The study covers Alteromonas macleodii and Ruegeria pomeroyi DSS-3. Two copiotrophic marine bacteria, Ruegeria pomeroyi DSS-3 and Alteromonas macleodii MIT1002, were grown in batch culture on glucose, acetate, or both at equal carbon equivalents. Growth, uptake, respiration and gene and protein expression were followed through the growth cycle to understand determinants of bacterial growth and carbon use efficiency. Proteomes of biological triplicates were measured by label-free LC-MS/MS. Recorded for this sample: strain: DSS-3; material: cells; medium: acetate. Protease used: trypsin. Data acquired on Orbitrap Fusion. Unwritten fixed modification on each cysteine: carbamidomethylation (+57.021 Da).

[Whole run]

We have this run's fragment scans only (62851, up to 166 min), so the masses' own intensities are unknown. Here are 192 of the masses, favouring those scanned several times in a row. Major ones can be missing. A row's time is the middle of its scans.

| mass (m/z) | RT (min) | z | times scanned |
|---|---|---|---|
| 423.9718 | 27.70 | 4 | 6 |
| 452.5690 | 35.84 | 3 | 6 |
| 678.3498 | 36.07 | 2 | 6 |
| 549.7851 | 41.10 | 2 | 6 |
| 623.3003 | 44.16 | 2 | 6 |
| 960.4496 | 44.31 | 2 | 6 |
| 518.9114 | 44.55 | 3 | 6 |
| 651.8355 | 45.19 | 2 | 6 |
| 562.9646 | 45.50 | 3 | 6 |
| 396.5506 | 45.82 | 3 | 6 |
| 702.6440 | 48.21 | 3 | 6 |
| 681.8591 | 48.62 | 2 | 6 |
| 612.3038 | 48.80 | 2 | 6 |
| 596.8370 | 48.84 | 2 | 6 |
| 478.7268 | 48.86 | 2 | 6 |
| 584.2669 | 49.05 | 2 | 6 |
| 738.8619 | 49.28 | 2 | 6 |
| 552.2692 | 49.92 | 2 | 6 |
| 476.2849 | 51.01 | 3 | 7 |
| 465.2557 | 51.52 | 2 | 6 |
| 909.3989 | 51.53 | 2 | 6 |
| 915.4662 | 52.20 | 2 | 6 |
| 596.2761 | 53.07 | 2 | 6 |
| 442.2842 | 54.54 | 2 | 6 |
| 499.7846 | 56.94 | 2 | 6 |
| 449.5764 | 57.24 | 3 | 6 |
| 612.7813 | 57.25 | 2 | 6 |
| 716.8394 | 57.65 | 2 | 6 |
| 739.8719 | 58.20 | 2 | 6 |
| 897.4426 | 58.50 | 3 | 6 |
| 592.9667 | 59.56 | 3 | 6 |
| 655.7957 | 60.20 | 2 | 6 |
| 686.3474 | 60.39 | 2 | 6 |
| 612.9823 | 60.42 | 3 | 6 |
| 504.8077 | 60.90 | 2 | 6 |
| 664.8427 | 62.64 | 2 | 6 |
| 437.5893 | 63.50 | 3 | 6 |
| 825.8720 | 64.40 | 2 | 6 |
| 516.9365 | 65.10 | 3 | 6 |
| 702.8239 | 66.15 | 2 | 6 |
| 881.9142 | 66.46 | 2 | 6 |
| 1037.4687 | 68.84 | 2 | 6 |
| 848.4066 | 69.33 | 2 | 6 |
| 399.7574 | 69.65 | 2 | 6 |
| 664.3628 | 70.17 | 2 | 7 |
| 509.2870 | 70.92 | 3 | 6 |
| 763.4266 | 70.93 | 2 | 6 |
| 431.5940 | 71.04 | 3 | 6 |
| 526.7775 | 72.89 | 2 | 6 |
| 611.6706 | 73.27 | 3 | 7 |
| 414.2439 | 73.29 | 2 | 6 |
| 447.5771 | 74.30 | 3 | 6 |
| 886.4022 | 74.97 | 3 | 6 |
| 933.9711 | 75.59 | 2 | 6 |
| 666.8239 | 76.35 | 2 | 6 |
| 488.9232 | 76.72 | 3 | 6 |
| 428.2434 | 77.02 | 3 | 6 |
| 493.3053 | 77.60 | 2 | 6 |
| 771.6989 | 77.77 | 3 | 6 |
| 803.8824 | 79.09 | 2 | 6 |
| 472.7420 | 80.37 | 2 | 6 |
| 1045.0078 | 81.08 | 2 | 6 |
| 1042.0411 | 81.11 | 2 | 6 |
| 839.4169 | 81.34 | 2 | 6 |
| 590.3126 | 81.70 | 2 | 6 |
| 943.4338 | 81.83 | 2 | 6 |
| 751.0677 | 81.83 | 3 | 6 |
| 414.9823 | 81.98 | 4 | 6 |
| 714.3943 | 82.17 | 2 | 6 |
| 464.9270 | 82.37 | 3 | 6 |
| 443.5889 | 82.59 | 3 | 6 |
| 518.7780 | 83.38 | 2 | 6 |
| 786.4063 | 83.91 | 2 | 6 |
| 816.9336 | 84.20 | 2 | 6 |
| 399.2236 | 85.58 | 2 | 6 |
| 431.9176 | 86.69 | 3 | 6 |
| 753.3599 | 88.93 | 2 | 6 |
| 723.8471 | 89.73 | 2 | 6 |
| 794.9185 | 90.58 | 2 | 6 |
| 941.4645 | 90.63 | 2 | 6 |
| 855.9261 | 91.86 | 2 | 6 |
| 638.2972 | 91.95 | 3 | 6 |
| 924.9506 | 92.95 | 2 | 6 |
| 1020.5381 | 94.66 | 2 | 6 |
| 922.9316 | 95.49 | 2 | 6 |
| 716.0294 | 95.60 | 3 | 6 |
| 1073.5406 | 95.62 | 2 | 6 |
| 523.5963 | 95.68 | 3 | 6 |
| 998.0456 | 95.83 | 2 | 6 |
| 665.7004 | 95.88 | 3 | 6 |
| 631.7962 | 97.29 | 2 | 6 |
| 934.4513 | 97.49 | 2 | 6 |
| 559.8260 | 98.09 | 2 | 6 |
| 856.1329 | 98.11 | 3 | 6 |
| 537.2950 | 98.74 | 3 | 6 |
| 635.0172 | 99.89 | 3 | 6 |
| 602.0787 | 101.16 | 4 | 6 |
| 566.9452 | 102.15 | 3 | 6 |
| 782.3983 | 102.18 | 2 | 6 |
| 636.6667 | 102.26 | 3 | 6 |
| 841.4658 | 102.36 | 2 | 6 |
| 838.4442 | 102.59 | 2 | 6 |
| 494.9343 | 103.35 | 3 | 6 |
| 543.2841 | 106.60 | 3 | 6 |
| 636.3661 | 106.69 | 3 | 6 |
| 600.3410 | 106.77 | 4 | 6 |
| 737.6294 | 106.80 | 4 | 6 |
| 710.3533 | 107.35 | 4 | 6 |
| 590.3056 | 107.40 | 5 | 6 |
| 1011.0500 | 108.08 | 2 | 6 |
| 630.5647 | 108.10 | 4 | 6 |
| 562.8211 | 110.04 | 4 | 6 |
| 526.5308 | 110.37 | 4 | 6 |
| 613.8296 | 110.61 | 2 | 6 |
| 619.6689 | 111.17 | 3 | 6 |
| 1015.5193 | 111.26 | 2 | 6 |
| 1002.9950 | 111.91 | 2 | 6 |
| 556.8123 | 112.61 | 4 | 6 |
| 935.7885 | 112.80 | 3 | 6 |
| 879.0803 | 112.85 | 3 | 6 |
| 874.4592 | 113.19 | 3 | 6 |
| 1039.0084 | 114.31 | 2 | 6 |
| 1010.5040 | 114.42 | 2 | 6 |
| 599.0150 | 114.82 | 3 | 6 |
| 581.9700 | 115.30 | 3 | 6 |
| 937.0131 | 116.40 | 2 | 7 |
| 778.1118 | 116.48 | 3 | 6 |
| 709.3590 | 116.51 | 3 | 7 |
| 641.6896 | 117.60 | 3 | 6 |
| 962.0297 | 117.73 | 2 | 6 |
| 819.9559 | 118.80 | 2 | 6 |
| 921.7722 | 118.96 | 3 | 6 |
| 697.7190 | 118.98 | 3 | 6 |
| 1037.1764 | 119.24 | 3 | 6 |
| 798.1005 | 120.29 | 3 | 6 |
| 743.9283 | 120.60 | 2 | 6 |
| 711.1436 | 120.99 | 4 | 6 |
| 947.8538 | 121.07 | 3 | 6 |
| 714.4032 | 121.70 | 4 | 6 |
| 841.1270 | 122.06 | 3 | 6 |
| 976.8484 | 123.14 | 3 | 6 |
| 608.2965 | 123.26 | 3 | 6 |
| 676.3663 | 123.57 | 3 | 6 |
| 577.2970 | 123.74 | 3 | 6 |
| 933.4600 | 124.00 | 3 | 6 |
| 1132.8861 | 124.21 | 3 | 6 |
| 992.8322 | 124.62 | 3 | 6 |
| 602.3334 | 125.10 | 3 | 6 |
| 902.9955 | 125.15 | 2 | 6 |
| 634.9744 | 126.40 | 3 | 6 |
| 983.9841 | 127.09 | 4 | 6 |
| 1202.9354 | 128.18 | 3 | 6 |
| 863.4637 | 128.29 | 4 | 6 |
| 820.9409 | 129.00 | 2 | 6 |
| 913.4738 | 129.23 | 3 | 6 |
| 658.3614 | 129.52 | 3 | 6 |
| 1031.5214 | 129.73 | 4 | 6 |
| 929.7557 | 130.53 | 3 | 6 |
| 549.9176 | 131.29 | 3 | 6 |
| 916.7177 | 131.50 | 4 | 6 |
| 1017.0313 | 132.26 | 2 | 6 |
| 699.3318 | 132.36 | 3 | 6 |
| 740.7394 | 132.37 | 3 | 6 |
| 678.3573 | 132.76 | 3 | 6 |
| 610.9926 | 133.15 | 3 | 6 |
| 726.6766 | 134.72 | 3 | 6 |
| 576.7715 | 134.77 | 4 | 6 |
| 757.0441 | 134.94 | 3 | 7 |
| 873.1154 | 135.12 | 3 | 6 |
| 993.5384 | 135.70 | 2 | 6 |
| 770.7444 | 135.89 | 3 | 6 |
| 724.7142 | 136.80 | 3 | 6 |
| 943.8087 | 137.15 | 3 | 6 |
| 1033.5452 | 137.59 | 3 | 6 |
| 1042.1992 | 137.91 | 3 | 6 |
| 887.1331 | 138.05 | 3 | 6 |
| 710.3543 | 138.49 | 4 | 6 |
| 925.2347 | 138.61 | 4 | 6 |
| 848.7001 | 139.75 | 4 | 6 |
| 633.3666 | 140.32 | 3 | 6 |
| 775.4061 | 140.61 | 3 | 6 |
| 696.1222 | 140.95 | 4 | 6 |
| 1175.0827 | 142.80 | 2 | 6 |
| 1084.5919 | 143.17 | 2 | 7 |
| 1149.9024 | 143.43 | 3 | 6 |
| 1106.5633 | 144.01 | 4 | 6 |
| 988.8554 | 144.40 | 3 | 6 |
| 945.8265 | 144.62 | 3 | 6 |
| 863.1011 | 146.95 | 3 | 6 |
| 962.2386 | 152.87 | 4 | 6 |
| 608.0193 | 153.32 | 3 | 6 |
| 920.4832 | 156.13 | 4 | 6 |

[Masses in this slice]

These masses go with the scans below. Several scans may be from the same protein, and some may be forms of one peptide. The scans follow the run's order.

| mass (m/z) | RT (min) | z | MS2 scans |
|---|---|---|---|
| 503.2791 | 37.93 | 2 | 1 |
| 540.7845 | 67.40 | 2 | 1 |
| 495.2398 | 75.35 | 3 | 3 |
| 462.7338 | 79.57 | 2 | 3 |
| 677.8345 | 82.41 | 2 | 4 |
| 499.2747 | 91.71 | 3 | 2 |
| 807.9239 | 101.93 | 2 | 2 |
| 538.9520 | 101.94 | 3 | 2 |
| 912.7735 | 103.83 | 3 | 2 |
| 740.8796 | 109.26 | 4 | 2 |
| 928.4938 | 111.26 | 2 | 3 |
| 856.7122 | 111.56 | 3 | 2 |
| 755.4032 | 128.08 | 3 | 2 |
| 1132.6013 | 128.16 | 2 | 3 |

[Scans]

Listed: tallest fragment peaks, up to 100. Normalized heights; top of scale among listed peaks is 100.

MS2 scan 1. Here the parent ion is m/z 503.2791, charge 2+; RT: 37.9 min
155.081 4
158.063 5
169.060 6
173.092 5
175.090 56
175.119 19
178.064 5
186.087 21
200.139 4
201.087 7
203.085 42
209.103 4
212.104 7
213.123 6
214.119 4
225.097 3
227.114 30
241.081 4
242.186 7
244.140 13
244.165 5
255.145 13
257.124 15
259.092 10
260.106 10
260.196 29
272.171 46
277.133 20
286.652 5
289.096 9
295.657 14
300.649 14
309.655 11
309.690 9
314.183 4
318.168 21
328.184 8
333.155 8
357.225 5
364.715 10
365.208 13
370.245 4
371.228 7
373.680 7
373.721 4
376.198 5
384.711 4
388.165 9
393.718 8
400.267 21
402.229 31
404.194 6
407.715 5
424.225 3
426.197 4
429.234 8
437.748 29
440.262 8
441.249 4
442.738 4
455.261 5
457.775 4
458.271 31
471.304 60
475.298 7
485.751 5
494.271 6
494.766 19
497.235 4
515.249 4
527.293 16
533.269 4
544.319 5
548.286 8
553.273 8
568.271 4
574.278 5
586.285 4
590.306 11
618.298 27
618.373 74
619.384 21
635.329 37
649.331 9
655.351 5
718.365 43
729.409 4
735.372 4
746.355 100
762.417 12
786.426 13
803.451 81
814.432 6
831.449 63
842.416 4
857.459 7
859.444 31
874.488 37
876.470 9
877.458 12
Annotation: y2 +LK at 260.196 | y4 +CQ at 548.286 | y5 +T at 649.331 | y6 +L at 762.417 | b2 +SR at 244.140 | b3 +L at 357.225 | b4 +T at 458.271 | b5 +C at 618.298 | b5^2 at 309.655 | b6 +Q at 746.355 | b6^2 at 373.680 | b7 +L at 859.444 | y2-H2O at 242.186 | y3-H2O at 370.245 | y3-NH3 at 371.228 | b2-NH3 at 227.114 | b4-H2O at 440.262 | b4-NH3 at 441.249 | b5-H2O^2 at 300.649 | b7-NH3 at 842.416 | a5 at 590.306 | a6 at 718.365 | a7 at 831.449 | p-H2O^2 at 494.271 | p-NH3^2 at 494.766
Candidates: {"SRLTCQLK": "near certain, 99%"}
Likely also present: MAGQFAKPR, charge 2, m/z 503.27; its peaks: y1 at 175.119 | b2 at 203.085 | b3 at 260.106 | y2 at 272.171 | b4 at 388.165 | y3 at 400.267 | y4 at 471.304 | y5 at 618.373 | y7 at 803.451 | y8 at 874.488

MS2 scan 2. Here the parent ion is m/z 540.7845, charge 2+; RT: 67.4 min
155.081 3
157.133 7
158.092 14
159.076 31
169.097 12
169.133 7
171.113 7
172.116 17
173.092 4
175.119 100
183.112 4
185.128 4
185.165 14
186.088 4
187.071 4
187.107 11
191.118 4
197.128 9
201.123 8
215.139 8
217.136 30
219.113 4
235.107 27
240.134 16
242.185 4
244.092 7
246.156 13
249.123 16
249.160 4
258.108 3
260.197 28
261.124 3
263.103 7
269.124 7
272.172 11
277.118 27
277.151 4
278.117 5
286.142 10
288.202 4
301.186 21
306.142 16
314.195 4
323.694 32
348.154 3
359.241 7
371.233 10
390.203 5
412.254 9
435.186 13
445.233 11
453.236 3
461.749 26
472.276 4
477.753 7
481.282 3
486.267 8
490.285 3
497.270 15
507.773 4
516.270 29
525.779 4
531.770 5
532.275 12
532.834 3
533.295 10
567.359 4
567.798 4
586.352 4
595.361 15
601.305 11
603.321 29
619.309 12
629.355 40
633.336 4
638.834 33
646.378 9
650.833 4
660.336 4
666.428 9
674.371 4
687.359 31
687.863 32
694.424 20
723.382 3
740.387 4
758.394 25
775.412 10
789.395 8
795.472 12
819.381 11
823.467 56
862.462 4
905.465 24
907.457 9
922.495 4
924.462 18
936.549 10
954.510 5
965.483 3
Annotation: y1 +R at 175.119 | y4 +AMR at 533.295 | y5 +L at 646.378 | y5^2 at 323.694 | y6 +E at 775.412 | y7 +F at 922.495 | y7^2 at 461.749 | y8^2 +A at 497.270 | b2 +SA at 159.076 | b3 +F at 306.142 | b4 +E at 435.186 | b6 +LA at 619.309 | y1-NH3 at 158.092 | y2-NH3 at 314.195 | y3-NH3 at 445.233 | y4-NH3 at 516.270 | y5-NH3 at 629.355 | y6-NH3 at 758.394 | y7-NH3 at 905.465 | y7-NH3^2 at 453.236 | b6-H2O at 601.305 | p-H2O^2 at 531.770 | p-NH3^2 at 532.275 | AFE internal at 348.154 | FEL internal at 390.203
Candidates: {"SAFELAMRR": "near certain, 99%"}

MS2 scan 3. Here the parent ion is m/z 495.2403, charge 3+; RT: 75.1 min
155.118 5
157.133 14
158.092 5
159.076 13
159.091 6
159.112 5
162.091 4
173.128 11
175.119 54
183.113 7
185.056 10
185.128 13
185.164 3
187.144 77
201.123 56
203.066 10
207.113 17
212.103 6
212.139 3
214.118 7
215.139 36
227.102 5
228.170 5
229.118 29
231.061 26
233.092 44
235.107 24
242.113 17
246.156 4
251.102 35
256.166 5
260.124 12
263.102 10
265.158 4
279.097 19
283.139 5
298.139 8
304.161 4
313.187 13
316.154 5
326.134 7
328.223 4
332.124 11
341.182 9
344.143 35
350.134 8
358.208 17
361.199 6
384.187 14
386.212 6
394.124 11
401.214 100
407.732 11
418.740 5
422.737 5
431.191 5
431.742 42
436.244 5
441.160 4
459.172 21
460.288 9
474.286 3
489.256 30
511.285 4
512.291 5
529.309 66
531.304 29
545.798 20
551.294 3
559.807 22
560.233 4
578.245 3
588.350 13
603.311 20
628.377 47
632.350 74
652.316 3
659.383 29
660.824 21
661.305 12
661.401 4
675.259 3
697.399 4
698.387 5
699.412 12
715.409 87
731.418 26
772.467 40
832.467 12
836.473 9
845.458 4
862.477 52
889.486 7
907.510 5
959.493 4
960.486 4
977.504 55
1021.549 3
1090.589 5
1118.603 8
Annotation: y1 +R at 175.119 | y2 +E at 304.161 | y3 +P at 401.214 | y4 +K at 529.309 | y4^2 at 265.158 | y5 +V at 628.377 | y6 +S at 715.409 | y6^2 at 358.208 | y7 +F at 862.477 | y7^2 at 431.742 | y8 +D at 977.504 | y8^2 at 489.256 | y9 +L at 1090.589 | y9^2 at 545.798 | y10^2 +D at 603.311 | y11^2 +D at 660.824 | b2 +YD at 279.097 | b3 +D at 394.124 | y1-NH3 at 158.092 | y3-NH3 at 384.187 | y6-H2O at 697.399 | y6-NH3 at 698.387 | y7-NH3 at 845.458 | y7-H2O^2 at 422.737 | y8-H2O at 959.493 | y8-NH3 at 960.486 | y11-NH3^2 at 652.316 | a2 at 251.102 | DL-CO internal at 201.123 | DD-CO internal at 203.066 | FS-CO internal at 207.113 | PE internal at 227.102 | VK internal at 228.170 | DL internal at 229.118 | DD internal at 231.061 | FS internal at 235.107 | DF internal at 263.102 | DFS-H2O internal at 332.124 | DDL internal at 344.143 | DFS internal at 350.134 | DDLD internal at 459.172
Candidates: {"YDDLDFSVKPER": "near certain, 99%"}
Likely also present: TLLAQTLAR, charge 2, m/z 493.80; its peaks: b2 at 215.139 | y2 at 246.156 | b3 at 328.223 | y4 at 460.288 | y5 at 588.350 | y6 at 659.383 | y7 at 772.467

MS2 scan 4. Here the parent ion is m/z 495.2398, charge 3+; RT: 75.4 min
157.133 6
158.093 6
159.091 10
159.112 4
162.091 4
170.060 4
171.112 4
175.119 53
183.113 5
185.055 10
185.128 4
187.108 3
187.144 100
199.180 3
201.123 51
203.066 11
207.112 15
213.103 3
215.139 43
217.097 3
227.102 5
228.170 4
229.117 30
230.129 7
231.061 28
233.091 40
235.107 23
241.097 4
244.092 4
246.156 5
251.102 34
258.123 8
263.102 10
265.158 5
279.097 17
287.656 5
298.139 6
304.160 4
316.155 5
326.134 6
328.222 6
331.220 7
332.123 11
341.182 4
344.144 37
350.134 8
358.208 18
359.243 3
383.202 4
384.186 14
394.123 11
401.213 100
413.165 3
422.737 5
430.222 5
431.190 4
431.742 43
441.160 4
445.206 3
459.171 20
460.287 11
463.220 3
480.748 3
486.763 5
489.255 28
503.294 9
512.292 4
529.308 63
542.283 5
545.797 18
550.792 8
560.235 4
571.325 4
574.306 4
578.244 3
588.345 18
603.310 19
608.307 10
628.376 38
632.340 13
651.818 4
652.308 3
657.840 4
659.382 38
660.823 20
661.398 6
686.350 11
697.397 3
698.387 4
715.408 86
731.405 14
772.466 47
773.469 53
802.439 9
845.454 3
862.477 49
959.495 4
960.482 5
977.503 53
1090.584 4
The same precursor as scan 3 and at about the same time. Recurring here: that scan's y7, y7^2, y8, y8^2, y9, y9^2, y10^2 and y11^2.
Annotation: y1 +R at 175.119 | y2 +E at 304.160 | y3 +P at 401.213 | y4 +K at 529.308 | y4^2 at 265.158 | y5 +V at 628.376 | y6 +S at 715.408 | y6^2 at 358.208 | y7 +F at 862.477 | y7^2 at 431.742 | y8 +D at 977.503 | y8^2 at 489.255 | y9 +L at 1090.584 | y9^2 at 545.797 | y10^2 +D at 603.310 | y11^2 +D at 660.823 | b2 +YD at 279.097 | b3 +D at 394.123 | y1-NH3 at 158.093 | y3-H2O at 383.202 | y3-NH3 at 384.186 | y6-H2O at 697.397 | y6-NH3 at 698.387 | y7-NH3 at 845.454 | y7-H2O^2 at 422.737 | y8-H2O at 959.495 | y8-NH3 at 960.482 | y11-H2O^2 at 651.818 | y11-NH3^2 at 652.308 | a2 at 251.102 | SV-CO internal at 159.112 | SV internal at 187.108 | DL-CO internal at 201.123 | DD-CO internal at 203.066 | FS-CO internal at 207.112 | FS-H2O internal at 217.097 | PE internal at 227.102 | VK internal at 228.170 | DL internal at 229.117 | DD internal at 231.061 | FS internal at 235.107 | DF internal at 263.102 | DFS-H2O internal at 332.123 | DDL internal at 344.144 | DFS internal at 350.134 | DDLD internal at 459.171 | LDFS internal at 463.220
Candidates: {"YDDLDFSVKPER": "near certain, 99%"}
Likely also present: TLLAQTLAR, charge 2, m/z 493.80; its peaks: b2 at 215.139 | y2 at 246.156 | b3 at 328.222 | y4 at 460.287 | y5 at 588.345 | y6 at 659.382 | y7 at 772.466

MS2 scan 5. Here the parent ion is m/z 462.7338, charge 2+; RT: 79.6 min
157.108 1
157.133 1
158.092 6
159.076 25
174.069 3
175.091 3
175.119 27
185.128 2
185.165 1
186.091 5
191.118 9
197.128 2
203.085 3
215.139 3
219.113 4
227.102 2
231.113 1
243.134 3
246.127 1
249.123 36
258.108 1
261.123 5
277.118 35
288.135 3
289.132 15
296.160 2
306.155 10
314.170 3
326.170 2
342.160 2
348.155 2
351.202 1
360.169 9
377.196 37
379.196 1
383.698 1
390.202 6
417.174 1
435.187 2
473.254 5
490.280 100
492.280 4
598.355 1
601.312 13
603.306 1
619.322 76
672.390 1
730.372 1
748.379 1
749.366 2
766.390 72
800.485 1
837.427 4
Compared with scan 2, this peptide measures about 156.10 Da lighter. Shared peaks include that scan's b2, b4 and y1. Shifted by that mass, divided by the ion's charge: scan 2's y4 to 377.196 (y3 here), y5 to 490.280 (y4 here), y6 to 619.322 (y5 here), y7 to 766.390 (y6 here), y7^2 to 383.698 (y6^2 here).
Annotation: y1 +R at 175.119 | y3 +AM at 377.196 | y4 +L at 490.280 | y5 +E at 619.322 | y6 +F at 766.390 | y6^2 at 383.698 | y7 +A at 837.427 | b2 +SA at 159.076 | b4 +FE at 435.187 | y1-H2O at 157.108 | y1-NH3 at 158.092 | y2-NH3 at 289.132 | y3-NH3 at 360.169 | y4-NH3 at 473.254 | y5-H2O at 601.312 | y6-H2O at 748.379 | y6-NH3 at 749.366 | b3-H2O at 288.135 | b4-H2O at 417.174 | LA-CO internal at 157.133 | AM-CO internal at 175.091 | LA internal at 185.128 | AF-CO internal at 191.118 | AM internal at 203.085 | EL-CO internal at 215.139 | AF internal at 219.113 | EL internal at 243.134 | FE-CO internal at 249.123 | FE internal at 277.118 | ELA-H2O internal at 296.160 | ELA internal at 314.170 | AFE internal at 348.155 | FEL internal at 390.202
Candidates: {"SAFELAMR": "near certain, 99%"}

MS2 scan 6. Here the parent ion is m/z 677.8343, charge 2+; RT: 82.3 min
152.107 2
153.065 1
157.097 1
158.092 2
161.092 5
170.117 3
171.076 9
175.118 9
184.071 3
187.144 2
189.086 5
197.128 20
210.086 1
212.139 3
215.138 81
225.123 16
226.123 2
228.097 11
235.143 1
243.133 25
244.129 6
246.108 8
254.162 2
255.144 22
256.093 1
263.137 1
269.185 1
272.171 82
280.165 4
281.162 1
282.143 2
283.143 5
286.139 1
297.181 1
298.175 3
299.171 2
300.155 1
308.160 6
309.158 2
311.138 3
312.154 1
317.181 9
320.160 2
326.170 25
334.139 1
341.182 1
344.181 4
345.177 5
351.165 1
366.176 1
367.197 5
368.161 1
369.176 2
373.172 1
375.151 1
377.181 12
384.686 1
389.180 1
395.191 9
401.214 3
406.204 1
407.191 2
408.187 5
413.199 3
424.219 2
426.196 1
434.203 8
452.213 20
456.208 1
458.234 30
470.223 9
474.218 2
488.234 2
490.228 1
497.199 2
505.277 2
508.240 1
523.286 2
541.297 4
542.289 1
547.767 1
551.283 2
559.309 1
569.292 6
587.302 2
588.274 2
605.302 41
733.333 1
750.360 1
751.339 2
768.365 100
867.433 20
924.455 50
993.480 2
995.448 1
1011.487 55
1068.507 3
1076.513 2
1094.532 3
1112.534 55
Annotation: y1 +R at 175.118 | y2 +P at 272.171 | y3 +E at 401.214 | y4 +G at 458.234 | y5 +F at 605.302 | y6 +Y at 768.365 | y6^2 at 384.686 | y7 +V at 867.433 | y8 +G at 924.455 | y9 +S at 1011.487 | y10 +T at 1112.534 | b2 +EL at 243.133 | b3 +T at 344.181 | b5 +SG at 488.234 | b6 +V at 587.302 | b7 +Y at 750.360 | y1-NH3 at 158.092 | y2-H2O at 254.162 | y2-NH3 at 255.144 | y5-NH3 at 588.274 | y6-NH3 at 751.339 | y9-H2O at 993.480 | y10-H2O at 1094.532 | y10-H2O^2 at 547.767 | b2-H2O at 225.123 | b3-H2O at 326.170 | b4-H2O at 413.199 | b5-H2O at 470.223 | b6-H2O at 569.292 | a2 at 215.138 | a6 at 559.309 | GV internal at 157.097 | TS-CO internal at 161.092 | TS-H2O internal at 171.076 | TS internal at 189.086 | TSG-H2O internal at 228.097 | VY-CO internal at 235.143 | SGV internal at 244.129 | TSG internal at 246.108 | VY internal at 263.137 | YF-CO internal at 283.143 | YF internal at 311.138 | GVY internal at 320.160 | FGE internal at 334.139 | TSGV internal at 345.177 | YFG internal at 368.161 | SGVY internal at 407.191 | YFGE internal at 497.199
Candidates: {"ELTSGVYFGEPR": "near certain, 99%"}

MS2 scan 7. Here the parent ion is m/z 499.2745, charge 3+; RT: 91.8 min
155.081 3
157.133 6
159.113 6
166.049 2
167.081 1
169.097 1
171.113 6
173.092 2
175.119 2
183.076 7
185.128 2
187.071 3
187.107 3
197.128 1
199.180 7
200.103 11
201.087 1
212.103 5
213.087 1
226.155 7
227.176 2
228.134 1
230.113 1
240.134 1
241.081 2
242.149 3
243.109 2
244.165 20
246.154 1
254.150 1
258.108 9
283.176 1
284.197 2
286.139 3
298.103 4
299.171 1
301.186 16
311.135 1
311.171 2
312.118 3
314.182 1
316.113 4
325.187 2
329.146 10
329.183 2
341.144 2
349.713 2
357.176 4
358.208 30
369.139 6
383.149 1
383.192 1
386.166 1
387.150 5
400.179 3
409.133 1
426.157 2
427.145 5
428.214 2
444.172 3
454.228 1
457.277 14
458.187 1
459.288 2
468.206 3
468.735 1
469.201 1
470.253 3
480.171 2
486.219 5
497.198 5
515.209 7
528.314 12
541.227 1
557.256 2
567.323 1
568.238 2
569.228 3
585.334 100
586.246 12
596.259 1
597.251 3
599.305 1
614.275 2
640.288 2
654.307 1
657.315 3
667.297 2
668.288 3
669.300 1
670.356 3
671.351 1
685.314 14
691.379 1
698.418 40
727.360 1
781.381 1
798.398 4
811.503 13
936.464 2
Annotation: y2 +PK at 244.165 | y3 +G at 301.186 | y4 +G at 358.208 | y5 +V at 457.277 | y6 +A at 528.314 | y7 +G at 585.334 | y8 +L at 698.418 | y8^2 at 349.713 | y9 +L at 811.503 | b2 +AQ at 200.103 | b3 +E at 329.146 | b4 +A at 400.179 | b5 +D at 515.209 | b6 +A at 586.246 | b7 +V at 685.314 | b8 +L at 798.398 | y2-H2O at 226.155 | y3-H2O at 283.176 | b2-NH3 at 183.076 | b3-H2O at 311.135 | b3-NH3 at 312.118 | b5-H2O at 497.198 | b6-H2O at 568.238 | b7-H2O at 667.297 | b7-NH3 at 668.288 | a7 at 657.315 | GP internal at 155.081 | AV internal at 171.113 | EA-CO internal at 173.092 | AD internal at 187.071 | LL-CO internal at 199.180 | EA internal at 201.087 | GGP internal at 212.103 | LL internal at 227.176 | GAV internal at 228.134 | QE-CO internal at 230.113 | LGA internal at 242.149 | QE internal at 258.108 | AVL internal at 284.197 | DAV internal at 286.139 | EAD-H2O internal at 298.103 | VGGP internal at 311.171 | EAD internal at 316.113 | ADAV internal at 357.176 | EADA internal at 387.150 | QEAD internal at 444.172
Candidates: {"AQEADAVLLGAVGGPK": "near certain, 99%"}

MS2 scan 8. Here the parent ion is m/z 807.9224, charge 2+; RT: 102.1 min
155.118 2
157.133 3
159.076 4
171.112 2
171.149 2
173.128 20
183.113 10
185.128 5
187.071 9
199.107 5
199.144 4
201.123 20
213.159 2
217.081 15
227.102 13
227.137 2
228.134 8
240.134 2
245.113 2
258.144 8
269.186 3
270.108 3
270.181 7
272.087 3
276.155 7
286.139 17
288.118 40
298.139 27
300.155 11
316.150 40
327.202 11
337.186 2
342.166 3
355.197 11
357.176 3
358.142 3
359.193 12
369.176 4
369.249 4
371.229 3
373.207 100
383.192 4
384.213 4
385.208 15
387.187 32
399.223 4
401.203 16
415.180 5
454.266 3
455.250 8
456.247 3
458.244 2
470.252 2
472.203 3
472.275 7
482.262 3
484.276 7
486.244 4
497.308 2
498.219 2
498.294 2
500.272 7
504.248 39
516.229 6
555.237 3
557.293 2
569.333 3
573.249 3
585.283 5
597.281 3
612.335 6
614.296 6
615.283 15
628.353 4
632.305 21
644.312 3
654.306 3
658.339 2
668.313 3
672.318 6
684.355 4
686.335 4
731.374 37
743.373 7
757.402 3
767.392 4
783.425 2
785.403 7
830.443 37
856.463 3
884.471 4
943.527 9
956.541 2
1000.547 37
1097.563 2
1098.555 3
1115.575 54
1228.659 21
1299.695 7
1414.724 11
Annotation: y2 +EK at 276.155 | y3 +P at 373.207 | y4 +M at 504.248 | y5 +Q at 632.305 | y6 +V at 731.374 | y7 +V at 830.443 | y8 +L at 943.527 | y9 +G at 1000.547 | y10 +D at 1115.575 | y11 +L at 1228.659 | y12 +A at 1299.695 | y13 +D at 1414.724 | b2 +VT at 201.123 | b3 +D at 316.150 | b4 +A at 387.187 | b5 +L at 500.272 | b7 +DG at 672.318 | b8 +L at 785.403 | b9 +V at 884.471 | y2-H2O at 258.144 | y3-H2O at 355.197 | y5-H2O at 614.296 | y5-NH3 at 615.283 | y10-H2O at 1097.563 | y10-NH3 at 1098.555 | b2-H2O at 183.113 | b3-H2O at 298.139 | b4-H2O at 369.176 | b5-H2O at 482.262 | b6-H2O at 597.281 | b7-H2O at 654.306 | b8-H2O at 767.392 | a2 at 173.128 | a4 at 359.193 | a5 at 472.275 | a8 at 757.402 | AL-CO internal at 157.133 | DA-CO internal at 159.076 | GL internal at 171.112 | VV-CO internal at 171.149 | AL internal at 185.128 | DA internal at 187.071 | PE-CO internal at 199.107 | VV internal at 199.144 | LV internal at 213.159 | TD internal at 217.081 | PE internal at 227.102 | VQ internal at 228.134 | TDA-H2O internal at 270.108 | GLV internal at 270.181 | LDG internal at 286.139 | TDA internal at 288.118 | DAL internal at 300.155 | VVQ internal at 327.202 | ALDG internal at 357.176 | MPE internal at 358.142 | GLVV internal at 369.249 | DGLV internal at 385.208 | LDGL internal at 399.223 | TDAL internal at 401.203 | DALD internal at 415.180 | VVQM internal at 458.244
Candidates: {"VTDALDGLVVQMPEK": "near certain, 99%"}

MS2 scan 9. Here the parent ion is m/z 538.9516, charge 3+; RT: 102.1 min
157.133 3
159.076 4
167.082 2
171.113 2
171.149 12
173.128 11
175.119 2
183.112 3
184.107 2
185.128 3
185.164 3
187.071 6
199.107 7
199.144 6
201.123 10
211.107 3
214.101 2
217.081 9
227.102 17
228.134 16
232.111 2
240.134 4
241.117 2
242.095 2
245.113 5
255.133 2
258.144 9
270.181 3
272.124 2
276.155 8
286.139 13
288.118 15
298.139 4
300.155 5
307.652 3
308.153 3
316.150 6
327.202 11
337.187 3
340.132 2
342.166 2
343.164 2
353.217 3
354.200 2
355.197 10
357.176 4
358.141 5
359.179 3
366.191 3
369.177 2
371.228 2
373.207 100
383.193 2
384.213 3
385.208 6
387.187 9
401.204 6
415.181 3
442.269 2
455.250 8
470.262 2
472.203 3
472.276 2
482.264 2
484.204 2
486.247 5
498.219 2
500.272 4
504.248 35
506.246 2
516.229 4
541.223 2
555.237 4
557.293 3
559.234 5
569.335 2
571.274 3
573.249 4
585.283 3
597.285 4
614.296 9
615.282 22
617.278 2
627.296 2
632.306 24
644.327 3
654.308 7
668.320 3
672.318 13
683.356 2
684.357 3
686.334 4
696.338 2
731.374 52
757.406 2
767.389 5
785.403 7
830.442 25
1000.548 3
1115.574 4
The same neutral mass as scan 8, at another charge and at about the same time. The peaks in common include scan 8's y2, y3, y4, y5, y6, y7, y9 and y10.
Annotation: y2 +EK at 276.155 | y3 +P at 373.207 | y4 +M at 504.248 | y5 +Q at 632.306 | y6 +V at 731.374 | y6^2 at 366.191 | y7 +V at 830.442 | y9 +GL at 1000.548 | y10 +D at 1115.574 | b2 +VT at 201.123 | b3 +D at 316.150 | b4 +A at 387.187 | b5 +L at 500.272 | b7 +DG at 672.318 | b8 +L at 785.403 | y2-H2O at 258.144 | y3-H2O at 355.197 | y5-H2O at 614.296 | y5-NH3 at 615.282 | y5-H2O^2 at 307.652 | b2-H2O at 183.112 | b3-H2O at 298.139 | b4-H2O at 369.177 | b5-H2O at 482.264 | b6-H2O at 597.285 | b7-H2O at 654.308 | b8-H2O at 767.389 | a2 at 173.128 | a5 at 472.276 | a7 at 644.327 | a8 at 757.406 | AL-CO internal at 157.133 | DA-CO internal at 159.076 | GL internal at 171.113 | VV-CO internal at 171.149 | AL internal at 185.128 | DA internal at 187.071 | PE-CO internal at 199.107 | VV internal at 199.144 | TD internal at 217.081 | PE internal at 227.102 | VQ internal at 228.134 | GLV internal at 270.181 | LDG internal at 286.139 | TDA internal at 288.118 | DAL internal at 300.155 | VVQ internal at 327.202 | MPE-H2O internal at 340.132 | ALDG internal at 357.176 | MPE internal at 358.141 | DGLV internal at 385.208 | TDAL internal at 401.204 | DALD internal at 415.181
Candidates: {"VTDALDGLVVQMPEK": "near certain, 99%"}

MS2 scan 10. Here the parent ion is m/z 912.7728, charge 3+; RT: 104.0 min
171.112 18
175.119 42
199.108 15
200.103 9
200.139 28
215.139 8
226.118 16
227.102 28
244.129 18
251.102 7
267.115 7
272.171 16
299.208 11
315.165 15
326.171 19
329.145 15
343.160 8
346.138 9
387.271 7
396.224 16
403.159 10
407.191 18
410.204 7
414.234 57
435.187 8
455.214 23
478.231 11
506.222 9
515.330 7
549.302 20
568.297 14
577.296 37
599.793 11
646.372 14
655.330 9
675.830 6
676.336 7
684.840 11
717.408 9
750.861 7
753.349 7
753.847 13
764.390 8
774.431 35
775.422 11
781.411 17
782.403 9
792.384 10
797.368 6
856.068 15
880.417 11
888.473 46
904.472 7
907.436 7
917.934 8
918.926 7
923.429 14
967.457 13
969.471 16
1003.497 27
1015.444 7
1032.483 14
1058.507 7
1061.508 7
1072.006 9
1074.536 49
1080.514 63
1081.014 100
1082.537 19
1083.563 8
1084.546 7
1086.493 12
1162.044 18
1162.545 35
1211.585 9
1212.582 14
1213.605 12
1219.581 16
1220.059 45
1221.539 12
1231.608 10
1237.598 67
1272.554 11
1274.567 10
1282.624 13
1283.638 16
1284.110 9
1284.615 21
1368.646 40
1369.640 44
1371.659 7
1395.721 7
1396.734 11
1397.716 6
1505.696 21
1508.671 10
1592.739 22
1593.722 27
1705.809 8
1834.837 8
Annotation: y1 +R at 175.119 | y3 +LV at 387.271 | y4 +Q at 515.330 | y5 +M at 646.372 | y6 +A at 717.408 | y7 +G at 774.431 | y8 +N at 888.473 | y9 +D at 1003.497 | y10 +A at 1074.536 | y11 +Y at 1237.598 | y12 +M at 1368.646 | y13 +H at 1505.696 | y13^2 at 753.349 | y14 +S at 1592.739 | y15 +L at 1705.809 | y16 +E at 1834.837 | y16^2 at 917.934 | y17^2 +V at 967.457 | y19^2 +PE at 1080.514 | y20^2 +Y at 1162.044 | y22^3 +KD at 856.068 | b2 +VA at 171.112 | b3 +K at 299.208 | b4 +D at 414.234 | b5 +Y at 577.296 | b11 at 1231.608 | b12^2 +H at 684.840 | y19-NH3^2 at 1072.006 | b4-H2O at 396.224 | b4-NH3^2 at 199.108 | b11-H2O at 1213.605 | b12-H2O^2 at 675.830 | b12-NH3^2 at 676.336 | a5 at 549.302 | AK internal at 200.139 | PE internal at 227.102 | KD internal at 244.129 | AKD internal at 315.165 | PEV internal at 326.171 | KDY internal at 407.191 | PEVE internal at 455.214 | AKDY internal at 478.231 | PEVEL internal at 568.297 | PEVELS internal at 655.330 | y13^2+i at 753.847 | y19^2+i at 1081.014 | y20^2+i at 1162.545 | y12+i at 1369.640
Candidates: {"VAKDYPEVELSHMYADNGAMQLVR": "near certain, 99%"}
Likely also present: QAEVLAELGMPHAIGMR, charge 2, m/z 911.97; its peaks: b2 at 200.103 | b3 at 329.145 | y7 at 781.411 | y9 at 969.471 | y13 at 1395.721

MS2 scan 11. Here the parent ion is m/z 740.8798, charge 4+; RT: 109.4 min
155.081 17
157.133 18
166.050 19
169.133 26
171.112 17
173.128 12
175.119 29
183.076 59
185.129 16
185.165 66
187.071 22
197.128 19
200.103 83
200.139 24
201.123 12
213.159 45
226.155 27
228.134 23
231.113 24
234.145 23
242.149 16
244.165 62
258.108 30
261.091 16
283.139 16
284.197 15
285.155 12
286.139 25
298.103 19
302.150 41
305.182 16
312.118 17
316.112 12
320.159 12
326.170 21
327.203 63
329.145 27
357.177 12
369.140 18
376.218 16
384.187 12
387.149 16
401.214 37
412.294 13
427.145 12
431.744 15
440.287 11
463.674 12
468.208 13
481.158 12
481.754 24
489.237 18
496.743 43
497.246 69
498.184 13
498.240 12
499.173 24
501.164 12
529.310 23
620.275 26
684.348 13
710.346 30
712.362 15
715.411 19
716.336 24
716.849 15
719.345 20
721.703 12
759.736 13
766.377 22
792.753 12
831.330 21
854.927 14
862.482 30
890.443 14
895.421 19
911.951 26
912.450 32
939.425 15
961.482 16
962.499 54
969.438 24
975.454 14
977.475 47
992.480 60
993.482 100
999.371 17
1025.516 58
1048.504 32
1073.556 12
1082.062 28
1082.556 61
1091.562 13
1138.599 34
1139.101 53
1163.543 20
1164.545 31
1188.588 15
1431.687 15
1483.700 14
Compared with scan 7, this peptide measures about 1464.69 Da heavier. The peaks in common include that scan's b2 and b3. Moved by the same mass, divided by the ion's charge: scan 7's y8^2 to 1082.062 (y20^2 here).
Annotation: y1 +R at 175.119 | y3 +PE at 401.214 | y4 +K at 529.310 | y6 +SV at 715.411 | y7 +F at 862.482 | y7^2 at 431.744 | y12 at 1483.700 | y14^2 +PK at 854.927 | y16^2 +GG at 911.951 | y17^2 +V at 961.482 | y19^2 +GA at 1025.516 | y20^2 +L at 1082.062 | y20^3 at 721.703 | b2 +AQ at 200.103 | b3 +E at 329.145 | b12 at 1138.599 | y3-NH3 at 384.187 | y9-NH3 at 1073.556 | y10-NH3 at 1188.588 | b2-NH3 at 183.076 | b3-NH3 at 312.118 | b5-NH3 at 498.184 | GAV internal at 228.134 | LGA internal at 242.149 | ADA internal at 258.108 | AVL internal at 284.197 | GAVG internal at 285.155 | DAV internal at 286.139 | EAD-H2O internal at 298.103 | EAD internal at 316.112 | ADAV internal at 357.177 | EADA internal at 387.149 | y16^2+i at 912.450 | y20^2+i at 1082.556
Candidates: {"AQEADAVLLGAVGGPKYDDLDFSVKPER": "very likely, 90%"}
Likely also present: IVNISSVVGAIGNPGQGNYAASK, charge 3, m/z 739.39; its peaks: b2 at 213.159 | y2 at 234.145 | y3 at 305.182 | b3 at 327.203 | y4 at 376.218 | b4 at 440.287 | y7 at 710.346 | y9 at 895.421 | y10 at 992.480 | y12 at 1163.543

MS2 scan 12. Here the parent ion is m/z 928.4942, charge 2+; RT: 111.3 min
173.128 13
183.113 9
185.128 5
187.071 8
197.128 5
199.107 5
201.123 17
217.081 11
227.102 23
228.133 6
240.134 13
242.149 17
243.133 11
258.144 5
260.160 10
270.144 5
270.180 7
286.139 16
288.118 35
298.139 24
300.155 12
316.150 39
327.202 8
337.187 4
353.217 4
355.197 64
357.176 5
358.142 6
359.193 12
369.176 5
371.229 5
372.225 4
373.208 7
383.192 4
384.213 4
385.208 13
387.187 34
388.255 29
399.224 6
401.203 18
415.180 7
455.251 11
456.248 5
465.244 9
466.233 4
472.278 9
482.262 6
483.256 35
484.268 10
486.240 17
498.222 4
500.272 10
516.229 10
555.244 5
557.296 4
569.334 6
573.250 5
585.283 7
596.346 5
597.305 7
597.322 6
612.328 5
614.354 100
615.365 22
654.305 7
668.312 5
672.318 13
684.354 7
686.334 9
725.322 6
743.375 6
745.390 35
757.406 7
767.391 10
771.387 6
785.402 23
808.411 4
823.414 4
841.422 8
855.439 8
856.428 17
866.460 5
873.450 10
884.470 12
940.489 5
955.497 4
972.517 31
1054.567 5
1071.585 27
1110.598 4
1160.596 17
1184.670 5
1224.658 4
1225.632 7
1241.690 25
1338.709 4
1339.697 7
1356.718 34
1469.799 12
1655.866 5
Relative to scan 9, the neutral mass is about 241.14 Da heavier. Shared peaks include scan 9's b2, b3, b4, b5, b7 and b8. Moved by the same mass: that scan's y3 to 614.354 (y5 here), y4 to 745.390 (y6 here), y5 to 873.450 (y7 here), y6 to 972.517 (y8 here), y7 to 1071.585 (y9 here).
Annotation: y2 +QI at 260.160 | y3 +K at 388.255 | y5 +PE at 614.354 | y6 +M at 745.390 | y7 +Q at 873.450 | y8 +V at 972.517 | y9 +V at 1071.585 | y10 +L at 1184.670 | y11 +G at 1241.690 | y12 +D at 1356.718 | y13 +L at 1469.799 | y15 +DA at 1655.866 | b2 +VT at 201.123 | b3 +D at 316.150 | b4 +A at 387.187 | b5 +L at 500.272 | b7 +DG at 672.318 | b8 +L at 785.402 | b9 +V at 884.470 | b13 at 1339.697 | y2-H2O at 242.149 | y2-NH3 at 243.133 | y3-NH3 at 371.229 | y5-NH3 at 597.322 | y7-H2O at 855.439 | y7-NH3 at 856.428 | y8-NH3 at 955.497 | y9-NH3 at 1054.567 | y11-NH3 at 1224.658 | y12-H2O at 1338.709 | b2-H2O at 183.113 | b3-H2O at 298.139 | b4-H2O at 369.176 | b5-H2O at 482.262 | b7-H2O at 654.305 | b8-H2O at 767.391 | b9-H2O at 866.460 | a2 at 173.128 | a4 at 359.193 | a5 at 472.278 | a8 at 757.406 | AL internal at 185.128 | DA internal at 187.071 | PE-CO internal at 199.107 | TD internal at 217.081 | PE internal at 227.102 | VQ internal at 228.133 | EK-H2O internal at 240.134 | EK internal at 258.144 | GLV internal at 270.180 | LDG internal at 286.139 | TDA internal at 288.118 | DAL internal at 300.155 | VVQ internal at 327.202 | PEK-H2O internal at 337.187 | PEK internal at 355.197 | ALDG internal at 357.176 | MPE internal at 358.142 | DGLV internal at 385.208 | LDGL internal at 399.224 | TDAL internal at 401.203 | DALD internal at 415.180 | PEKQ internal at 483.256 | MPEK internal at 486.240
Candidates: {"VTDALDGLVVQMPEKQI": "near certain, 99%"}

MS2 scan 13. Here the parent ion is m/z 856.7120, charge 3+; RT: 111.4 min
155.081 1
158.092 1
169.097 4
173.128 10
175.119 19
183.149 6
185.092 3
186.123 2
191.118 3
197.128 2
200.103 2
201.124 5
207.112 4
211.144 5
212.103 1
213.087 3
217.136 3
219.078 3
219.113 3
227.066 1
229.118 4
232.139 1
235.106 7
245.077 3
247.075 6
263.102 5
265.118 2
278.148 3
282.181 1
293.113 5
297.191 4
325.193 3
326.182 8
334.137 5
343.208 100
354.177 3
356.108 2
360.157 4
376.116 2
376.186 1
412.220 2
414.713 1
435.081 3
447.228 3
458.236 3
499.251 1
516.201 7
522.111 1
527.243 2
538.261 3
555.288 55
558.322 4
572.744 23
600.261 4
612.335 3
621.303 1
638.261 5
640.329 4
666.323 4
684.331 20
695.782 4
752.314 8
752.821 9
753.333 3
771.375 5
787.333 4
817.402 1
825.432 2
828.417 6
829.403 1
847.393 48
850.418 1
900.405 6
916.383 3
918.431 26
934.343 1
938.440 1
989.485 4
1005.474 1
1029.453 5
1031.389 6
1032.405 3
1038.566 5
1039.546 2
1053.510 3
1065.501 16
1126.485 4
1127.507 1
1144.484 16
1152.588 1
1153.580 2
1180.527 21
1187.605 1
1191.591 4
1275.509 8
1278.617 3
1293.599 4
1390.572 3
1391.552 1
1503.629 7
Annotation: y1 +R at 175.119 | y3 +PA at 343.208 | y4 +D at 458.236 | y5 +P at 555.288 | y5^2 at 278.148 | y6 +E at 684.331 | y7 +Y at 847.393 | y8 +A at 918.431 | y9 +F at 1065.501 | y10 +D at 1180.527 | y11 +L at 1293.599 | b2 +LP at 211.144 | b3 +A at 282.181 | b6 +KDD at 640.329 | b7 +M at 771.375 | b8 +E at 900.405 | b9 +E at 1029.453 | b10 +D at 1144.484 | b10^2 at 572.744 | b11^2 +M at 638.261 | b13 +LD at 1503.629 | b13^2 at 752.314 | y1-NH3 at 158.092 | y3-NH3 at 326.182 | y5-NH3 at 538.261 | y6-H2O at 666.323 | b4-NH3^2 at 197.128 | a2 at 183.149 | a6 at 612.335 | PA internal at 169.097 | PD-CO internal at 185.092 | FA-CO internal at 191.118 | LD-CO internal at 201.124 | AY-CO internal at 207.112 | PD internal at 213.087 | DM-CO internal at 219.078 | FA internal at 219.113 | ED-H2O internal at 227.066 | LD internal at 229.118 | AY internal at 235.106 | ED internal at 245.077 | DM internal at 247.075 | DF internal at 263.102 | YE-CO internal at 265.118 | YE internal at 293.113 | PAK internal at 297.191 | DFA internal at 334.137 | DML internal at 360.157 | DME internal at 376.116 | LDF internal at 376.186 | PAKD internal at 412.220 | PAKDD internal at 527.243 | b13^2+i at 752.821
Candidates: {"LPAKDDMEEDMLDFAYEPDPAR": "near certain, 99%"}

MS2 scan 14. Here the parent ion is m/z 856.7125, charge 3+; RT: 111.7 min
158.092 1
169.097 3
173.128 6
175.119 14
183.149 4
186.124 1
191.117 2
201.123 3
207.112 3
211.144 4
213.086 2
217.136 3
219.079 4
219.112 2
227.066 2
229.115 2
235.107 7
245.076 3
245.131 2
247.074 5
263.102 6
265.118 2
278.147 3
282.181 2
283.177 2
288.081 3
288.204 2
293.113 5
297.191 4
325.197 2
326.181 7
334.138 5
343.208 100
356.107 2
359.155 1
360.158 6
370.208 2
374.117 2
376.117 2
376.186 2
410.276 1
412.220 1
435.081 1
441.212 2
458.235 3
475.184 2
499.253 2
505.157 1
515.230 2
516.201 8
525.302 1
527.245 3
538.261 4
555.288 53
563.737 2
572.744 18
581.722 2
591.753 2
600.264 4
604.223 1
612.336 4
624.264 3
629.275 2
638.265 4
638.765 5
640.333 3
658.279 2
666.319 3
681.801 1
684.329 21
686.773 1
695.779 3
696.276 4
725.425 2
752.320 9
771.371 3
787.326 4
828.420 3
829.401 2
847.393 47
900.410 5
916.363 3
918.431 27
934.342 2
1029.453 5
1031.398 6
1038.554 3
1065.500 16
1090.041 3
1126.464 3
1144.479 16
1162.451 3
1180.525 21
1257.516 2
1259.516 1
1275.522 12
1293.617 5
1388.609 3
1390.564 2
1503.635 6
Same precursor as scan 13 and at about the same time. Shared peaks include that scan's y5, y5^2, y6, y7, y8, y9, y10 and y11.
Annotation: y1 +R at 175.119 | y3 +PA at 343.208 | y4 +D at 458.235 | y5 +P at 555.288 | y5^2 at 278.147 | y6 +E at 684.329 | y7 +Y at 847.393 | y8 +A at 918.431 | y9 +F at 1065.500 | y10 +D at 1180.525 | y11 +L at 1293.617 | b2 +LP at 211.144 | b3 +A at 282.181 | b4 +K at 410.276 | b5 +D at 525.302 | b6 +D at 640.333 | b7 +M at 771.371 | b8 +E at 900.410 | b9 +E at 1029.453 | b9^2 at 515.230 | b10 +D at 1144.479 | b10^2 at 572.744 | b11 +M at 1275.522 | b11^2 at 638.265 | b12 +L at 1388.609 | b13 +D at 1503.635 | b13^2 at 752.320 | y1-NH3 at 158.092 | y3-H2O at 325.197 | y3-NH3 at 326.181 | y4-NH3 at 441.212 | y5-NH3 at 538.261 | y6-H2O at 666.319 | b10-H2O at 1126.464 | b10-H2O^2 at 563.737 | b11-H2O at 1257.516 | a2 at 183.149 | a6 at 612.336 | PA internal at 169.097 | FA-CO internal at 191.117 | AY-CO internal at 207.112 | PD internal at 213.086 | ML-CO internal at 217.136 | DM-CO internal at 219.079 | FA internal at 219.112 | ED-H2O internal at 227.066 | AY internal at 235.107 | ED internal at 245.076 | ML internal at 245.131 | DM internal at 247.074 | DF internal at 263.102 | YE-CO internal at 265.118 | YE internal at 293.113 | PAK internal at 297.191 | DFA internal at 334.138 | EED-H2O internal at 356.107 | KDD internal at 359.155 | DML internal at 360.158 | EED internal at 374.117 | DME internal at 376.117 | LDF internal at 376.186 | PAKD internal at 412.220 | DMLD internal at 475.184 | DMEE internal at 505.157 | PAKDD internal at 527.245 | b11^2+i at 638.765
Candidates: {"LPAKDDMEEDMLDFAYEPDPAR": "near certain, 99%"}

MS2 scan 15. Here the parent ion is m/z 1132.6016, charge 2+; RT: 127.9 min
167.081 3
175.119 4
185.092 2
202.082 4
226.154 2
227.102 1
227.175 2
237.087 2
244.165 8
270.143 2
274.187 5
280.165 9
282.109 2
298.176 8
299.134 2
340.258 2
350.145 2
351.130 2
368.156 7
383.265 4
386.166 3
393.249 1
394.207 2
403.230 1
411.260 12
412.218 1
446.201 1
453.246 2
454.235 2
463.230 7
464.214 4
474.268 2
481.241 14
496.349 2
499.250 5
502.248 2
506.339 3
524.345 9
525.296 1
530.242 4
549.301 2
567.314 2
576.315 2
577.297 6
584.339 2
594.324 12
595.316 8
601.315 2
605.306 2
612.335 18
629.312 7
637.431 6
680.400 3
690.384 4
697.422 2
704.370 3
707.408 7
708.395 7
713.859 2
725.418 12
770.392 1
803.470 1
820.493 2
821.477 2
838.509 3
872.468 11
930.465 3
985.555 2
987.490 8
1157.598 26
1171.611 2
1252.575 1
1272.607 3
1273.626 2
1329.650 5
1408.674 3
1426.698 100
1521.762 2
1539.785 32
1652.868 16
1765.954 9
Annotation: y1 +R at 175.119 | y2 +V at 274.187 | y3 +E at 403.230 | y4 +A at 474.268 | y5 +M at 605.306 | y6 +V at 704.370 | y8 +PE at 930.465 | y9 +G at 987.490 | y11 +GI at 1157.598 | y13 +GD at 1329.650 | y14 +P at 1426.698 | y14^2 at 713.859 | y15 +L at 1539.785 | y15^2 at 770.392 | y16 +I at 1652.868 | y17 +L at 1765.954 | b2 +SN at 202.082 | b3 +P at 299.134 | b4 +S at 386.166 | b5 +L at 499.250 | b6 +L at 612.335 | b7 +I at 725.418 | b8 +L at 838.509 | y14-H2O at 1408.674 | y15-H2O at 1521.762 | b3-NH3 at 282.109 | b4-H2O at 368.156 | b5-H2O at 481.241 | b6-H2O at 594.324 | b7-H2O at 707.408 | b7-NH3 at 708.395 | b8-H2O at 820.493 | b8-NH3 at 821.477 | a6 at 584.339 | a7 at 697.422 | PS-H2O internal at 167.081 | PS internal at 185.092 | PE internal at 227.102 | LL internal at 227.175 | PSL-H2O internal at 280.165 | PSL internal at 298.176 | LLI internal at 340.258 | PSLL internal at 411.260 | NPSL internal at 412.218 | PSLLI internal at 524.345 | PSLLIL internal at 637.431
Candidates: {"SNPSLLILPGDGIGPEVMAEVR": "near certain, 99%"}

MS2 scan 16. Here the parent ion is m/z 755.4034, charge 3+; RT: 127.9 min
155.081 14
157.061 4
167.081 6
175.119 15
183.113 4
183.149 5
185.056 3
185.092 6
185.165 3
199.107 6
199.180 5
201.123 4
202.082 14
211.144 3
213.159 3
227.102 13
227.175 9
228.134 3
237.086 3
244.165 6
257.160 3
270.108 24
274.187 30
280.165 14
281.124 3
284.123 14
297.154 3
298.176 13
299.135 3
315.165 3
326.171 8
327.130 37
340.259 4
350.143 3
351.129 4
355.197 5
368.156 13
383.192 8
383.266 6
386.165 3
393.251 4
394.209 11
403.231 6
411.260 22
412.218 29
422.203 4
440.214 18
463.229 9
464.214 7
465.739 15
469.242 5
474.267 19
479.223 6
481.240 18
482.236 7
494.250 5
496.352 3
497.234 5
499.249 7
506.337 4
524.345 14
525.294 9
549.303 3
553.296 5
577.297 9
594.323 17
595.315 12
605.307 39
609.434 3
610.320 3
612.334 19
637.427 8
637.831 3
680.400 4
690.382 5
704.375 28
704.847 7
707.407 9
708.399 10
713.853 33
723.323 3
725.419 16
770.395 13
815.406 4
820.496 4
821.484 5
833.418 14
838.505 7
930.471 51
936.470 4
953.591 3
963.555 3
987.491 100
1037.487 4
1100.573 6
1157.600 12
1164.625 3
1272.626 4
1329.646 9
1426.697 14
The same neutral mass as scan 15, in a different charge state and at about the same time. Recurring here: that scan's y6, y8, y9, y11, y13, y14, y14^2 and y15^2.
Annotation: y1 +R at 175.119 | y2 +V at 274.187 | y3 +E at 403.231 | y4 +A at 474.267 | y5 +M at 605.307 | y6 +V at 704.375 | y7 +E at 833.418 | y8 +P at 930.471 | y8^2 at 465.739 | y9 +G at 987.491 | y9^2 at 494.250 | y10 +I at 1100.573 | y11 +G at 1157.600 | y12 +D at 1272.626 | y13 +G at 1329.646 | y14 +P at 1426.697 | y14^2 at 713.853 | y15^2 +L at 770.395 | b2 +SN at 202.082 | b3 +P at 299.135 | b4 +S at 386.165 | b5 +L at 499.249 | b6 +L at 612.334 | b7 +I at 725.419 | b8 +L at 838.505 | b12 at 1164.625 | y2-NH3 at 257.160 | y7-H2O at 815.406 | y14-H2O^2 at 704.847 | b2-NH3 at 185.056 | b3-H2O at 281.124 | b4-H2O at 368.156 | b5-H2O at 481.240 | b6-H2O at 594.323 | b7-H2O at 707.407 | b7-NH3 at 708.399 | b8-H2O at 820.496 | b8-NH3 at 821.484 | PG internal at 155.081 | PS-H2O internal at 167.081 | SL-H2O internal at 183.113 | LP-CO internal at 183.149 | PS internal at 185.092 | PE-CO internal at 199.107 | LL-CO internal at 199.180 | SL internal at 201.123 | LP internal at 211.144 | PE internal at 227.102 | LL internal at 227.175 | GIG internal at 228.134 | PGD internal at 270.108 | PSL-H2O internal at 280.165 | GPE internal at 284.123 | PSL internal at 298.176 | PEV internal at 326.171 | PGDG internal at 327.130 | LLI internal at 340.259 | LPGD internal at 383.192 | PSLL internal at 411.260 | NPSL internal at 412.218 | PGDGI internal at 440.214 | PGDGIG internal at 497.234 | PSLLI internal at 524.345 | PSLLIL internal at 637.427
Candidates: {"SNPSLLILPGDGIGPEVMAEVR": "near certain, 99%"}

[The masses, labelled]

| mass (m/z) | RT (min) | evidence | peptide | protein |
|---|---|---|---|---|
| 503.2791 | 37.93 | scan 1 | SRLTCQLK | Iron-sulfur cluster-binding protein (Q5LTR5) |
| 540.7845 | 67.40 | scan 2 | SAFELAMRR | leuB |
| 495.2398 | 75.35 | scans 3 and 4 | YDDLDFSVKPER | leuB |
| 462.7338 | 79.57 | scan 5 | SAFELAMR | leuB |
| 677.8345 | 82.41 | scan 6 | ELTSGVYFGEPR | leuB |
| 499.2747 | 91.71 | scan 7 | AQEADAVLLGAVGGPK | leuB |
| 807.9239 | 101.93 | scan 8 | VTDALDGLVVQMPEK | Iron-sulfur cluster-binding protein (Q5LTR5) |
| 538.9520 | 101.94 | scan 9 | VTDALDGLVVQMPEK | Iron-sulfur cluster-binding protein (Q5LTR5) |
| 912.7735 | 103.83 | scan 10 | VAKDYPEVELSHMYADNGAMQLVR | leuB |
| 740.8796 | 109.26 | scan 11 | AQEADAVLLGAVGGPKYDDLDFSVKPER | leuB |
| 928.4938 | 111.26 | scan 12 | VTDALDGLVVQMPEKQI | Iron-sulfur cluster-binding protein (Q5LTR5) |
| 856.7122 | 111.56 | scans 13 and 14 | LPAKDDMEEDMLDFAYEPDPAR | Iron-sulfur cluster-binding protein (Q5LTR5) |
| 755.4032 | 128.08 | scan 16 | SNPSLLILPGDGIGPEVMAEVR | leuB |
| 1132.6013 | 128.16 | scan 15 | SNPSLLILPGDGIGPEVMAEVR | leuB |

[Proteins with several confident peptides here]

- Scans 1, 8, 9, 12, 13 and 14: 4 peptides of Iron-sulfur cluster-binding protein (SPO1348, Q5LTR5). These scans cover residues 61-107 of its 107 residues.
- Scans 2, 3, 4, 5, 6, 7, 10, 11, 15 and 16: 8 peptides of 3-isopropylmalate dehydrogenase (leuB, Q5LWZ5). These scans cover residues 2-23, 64-91, 136-147, 175-183 and 209-232 of its 367 residues.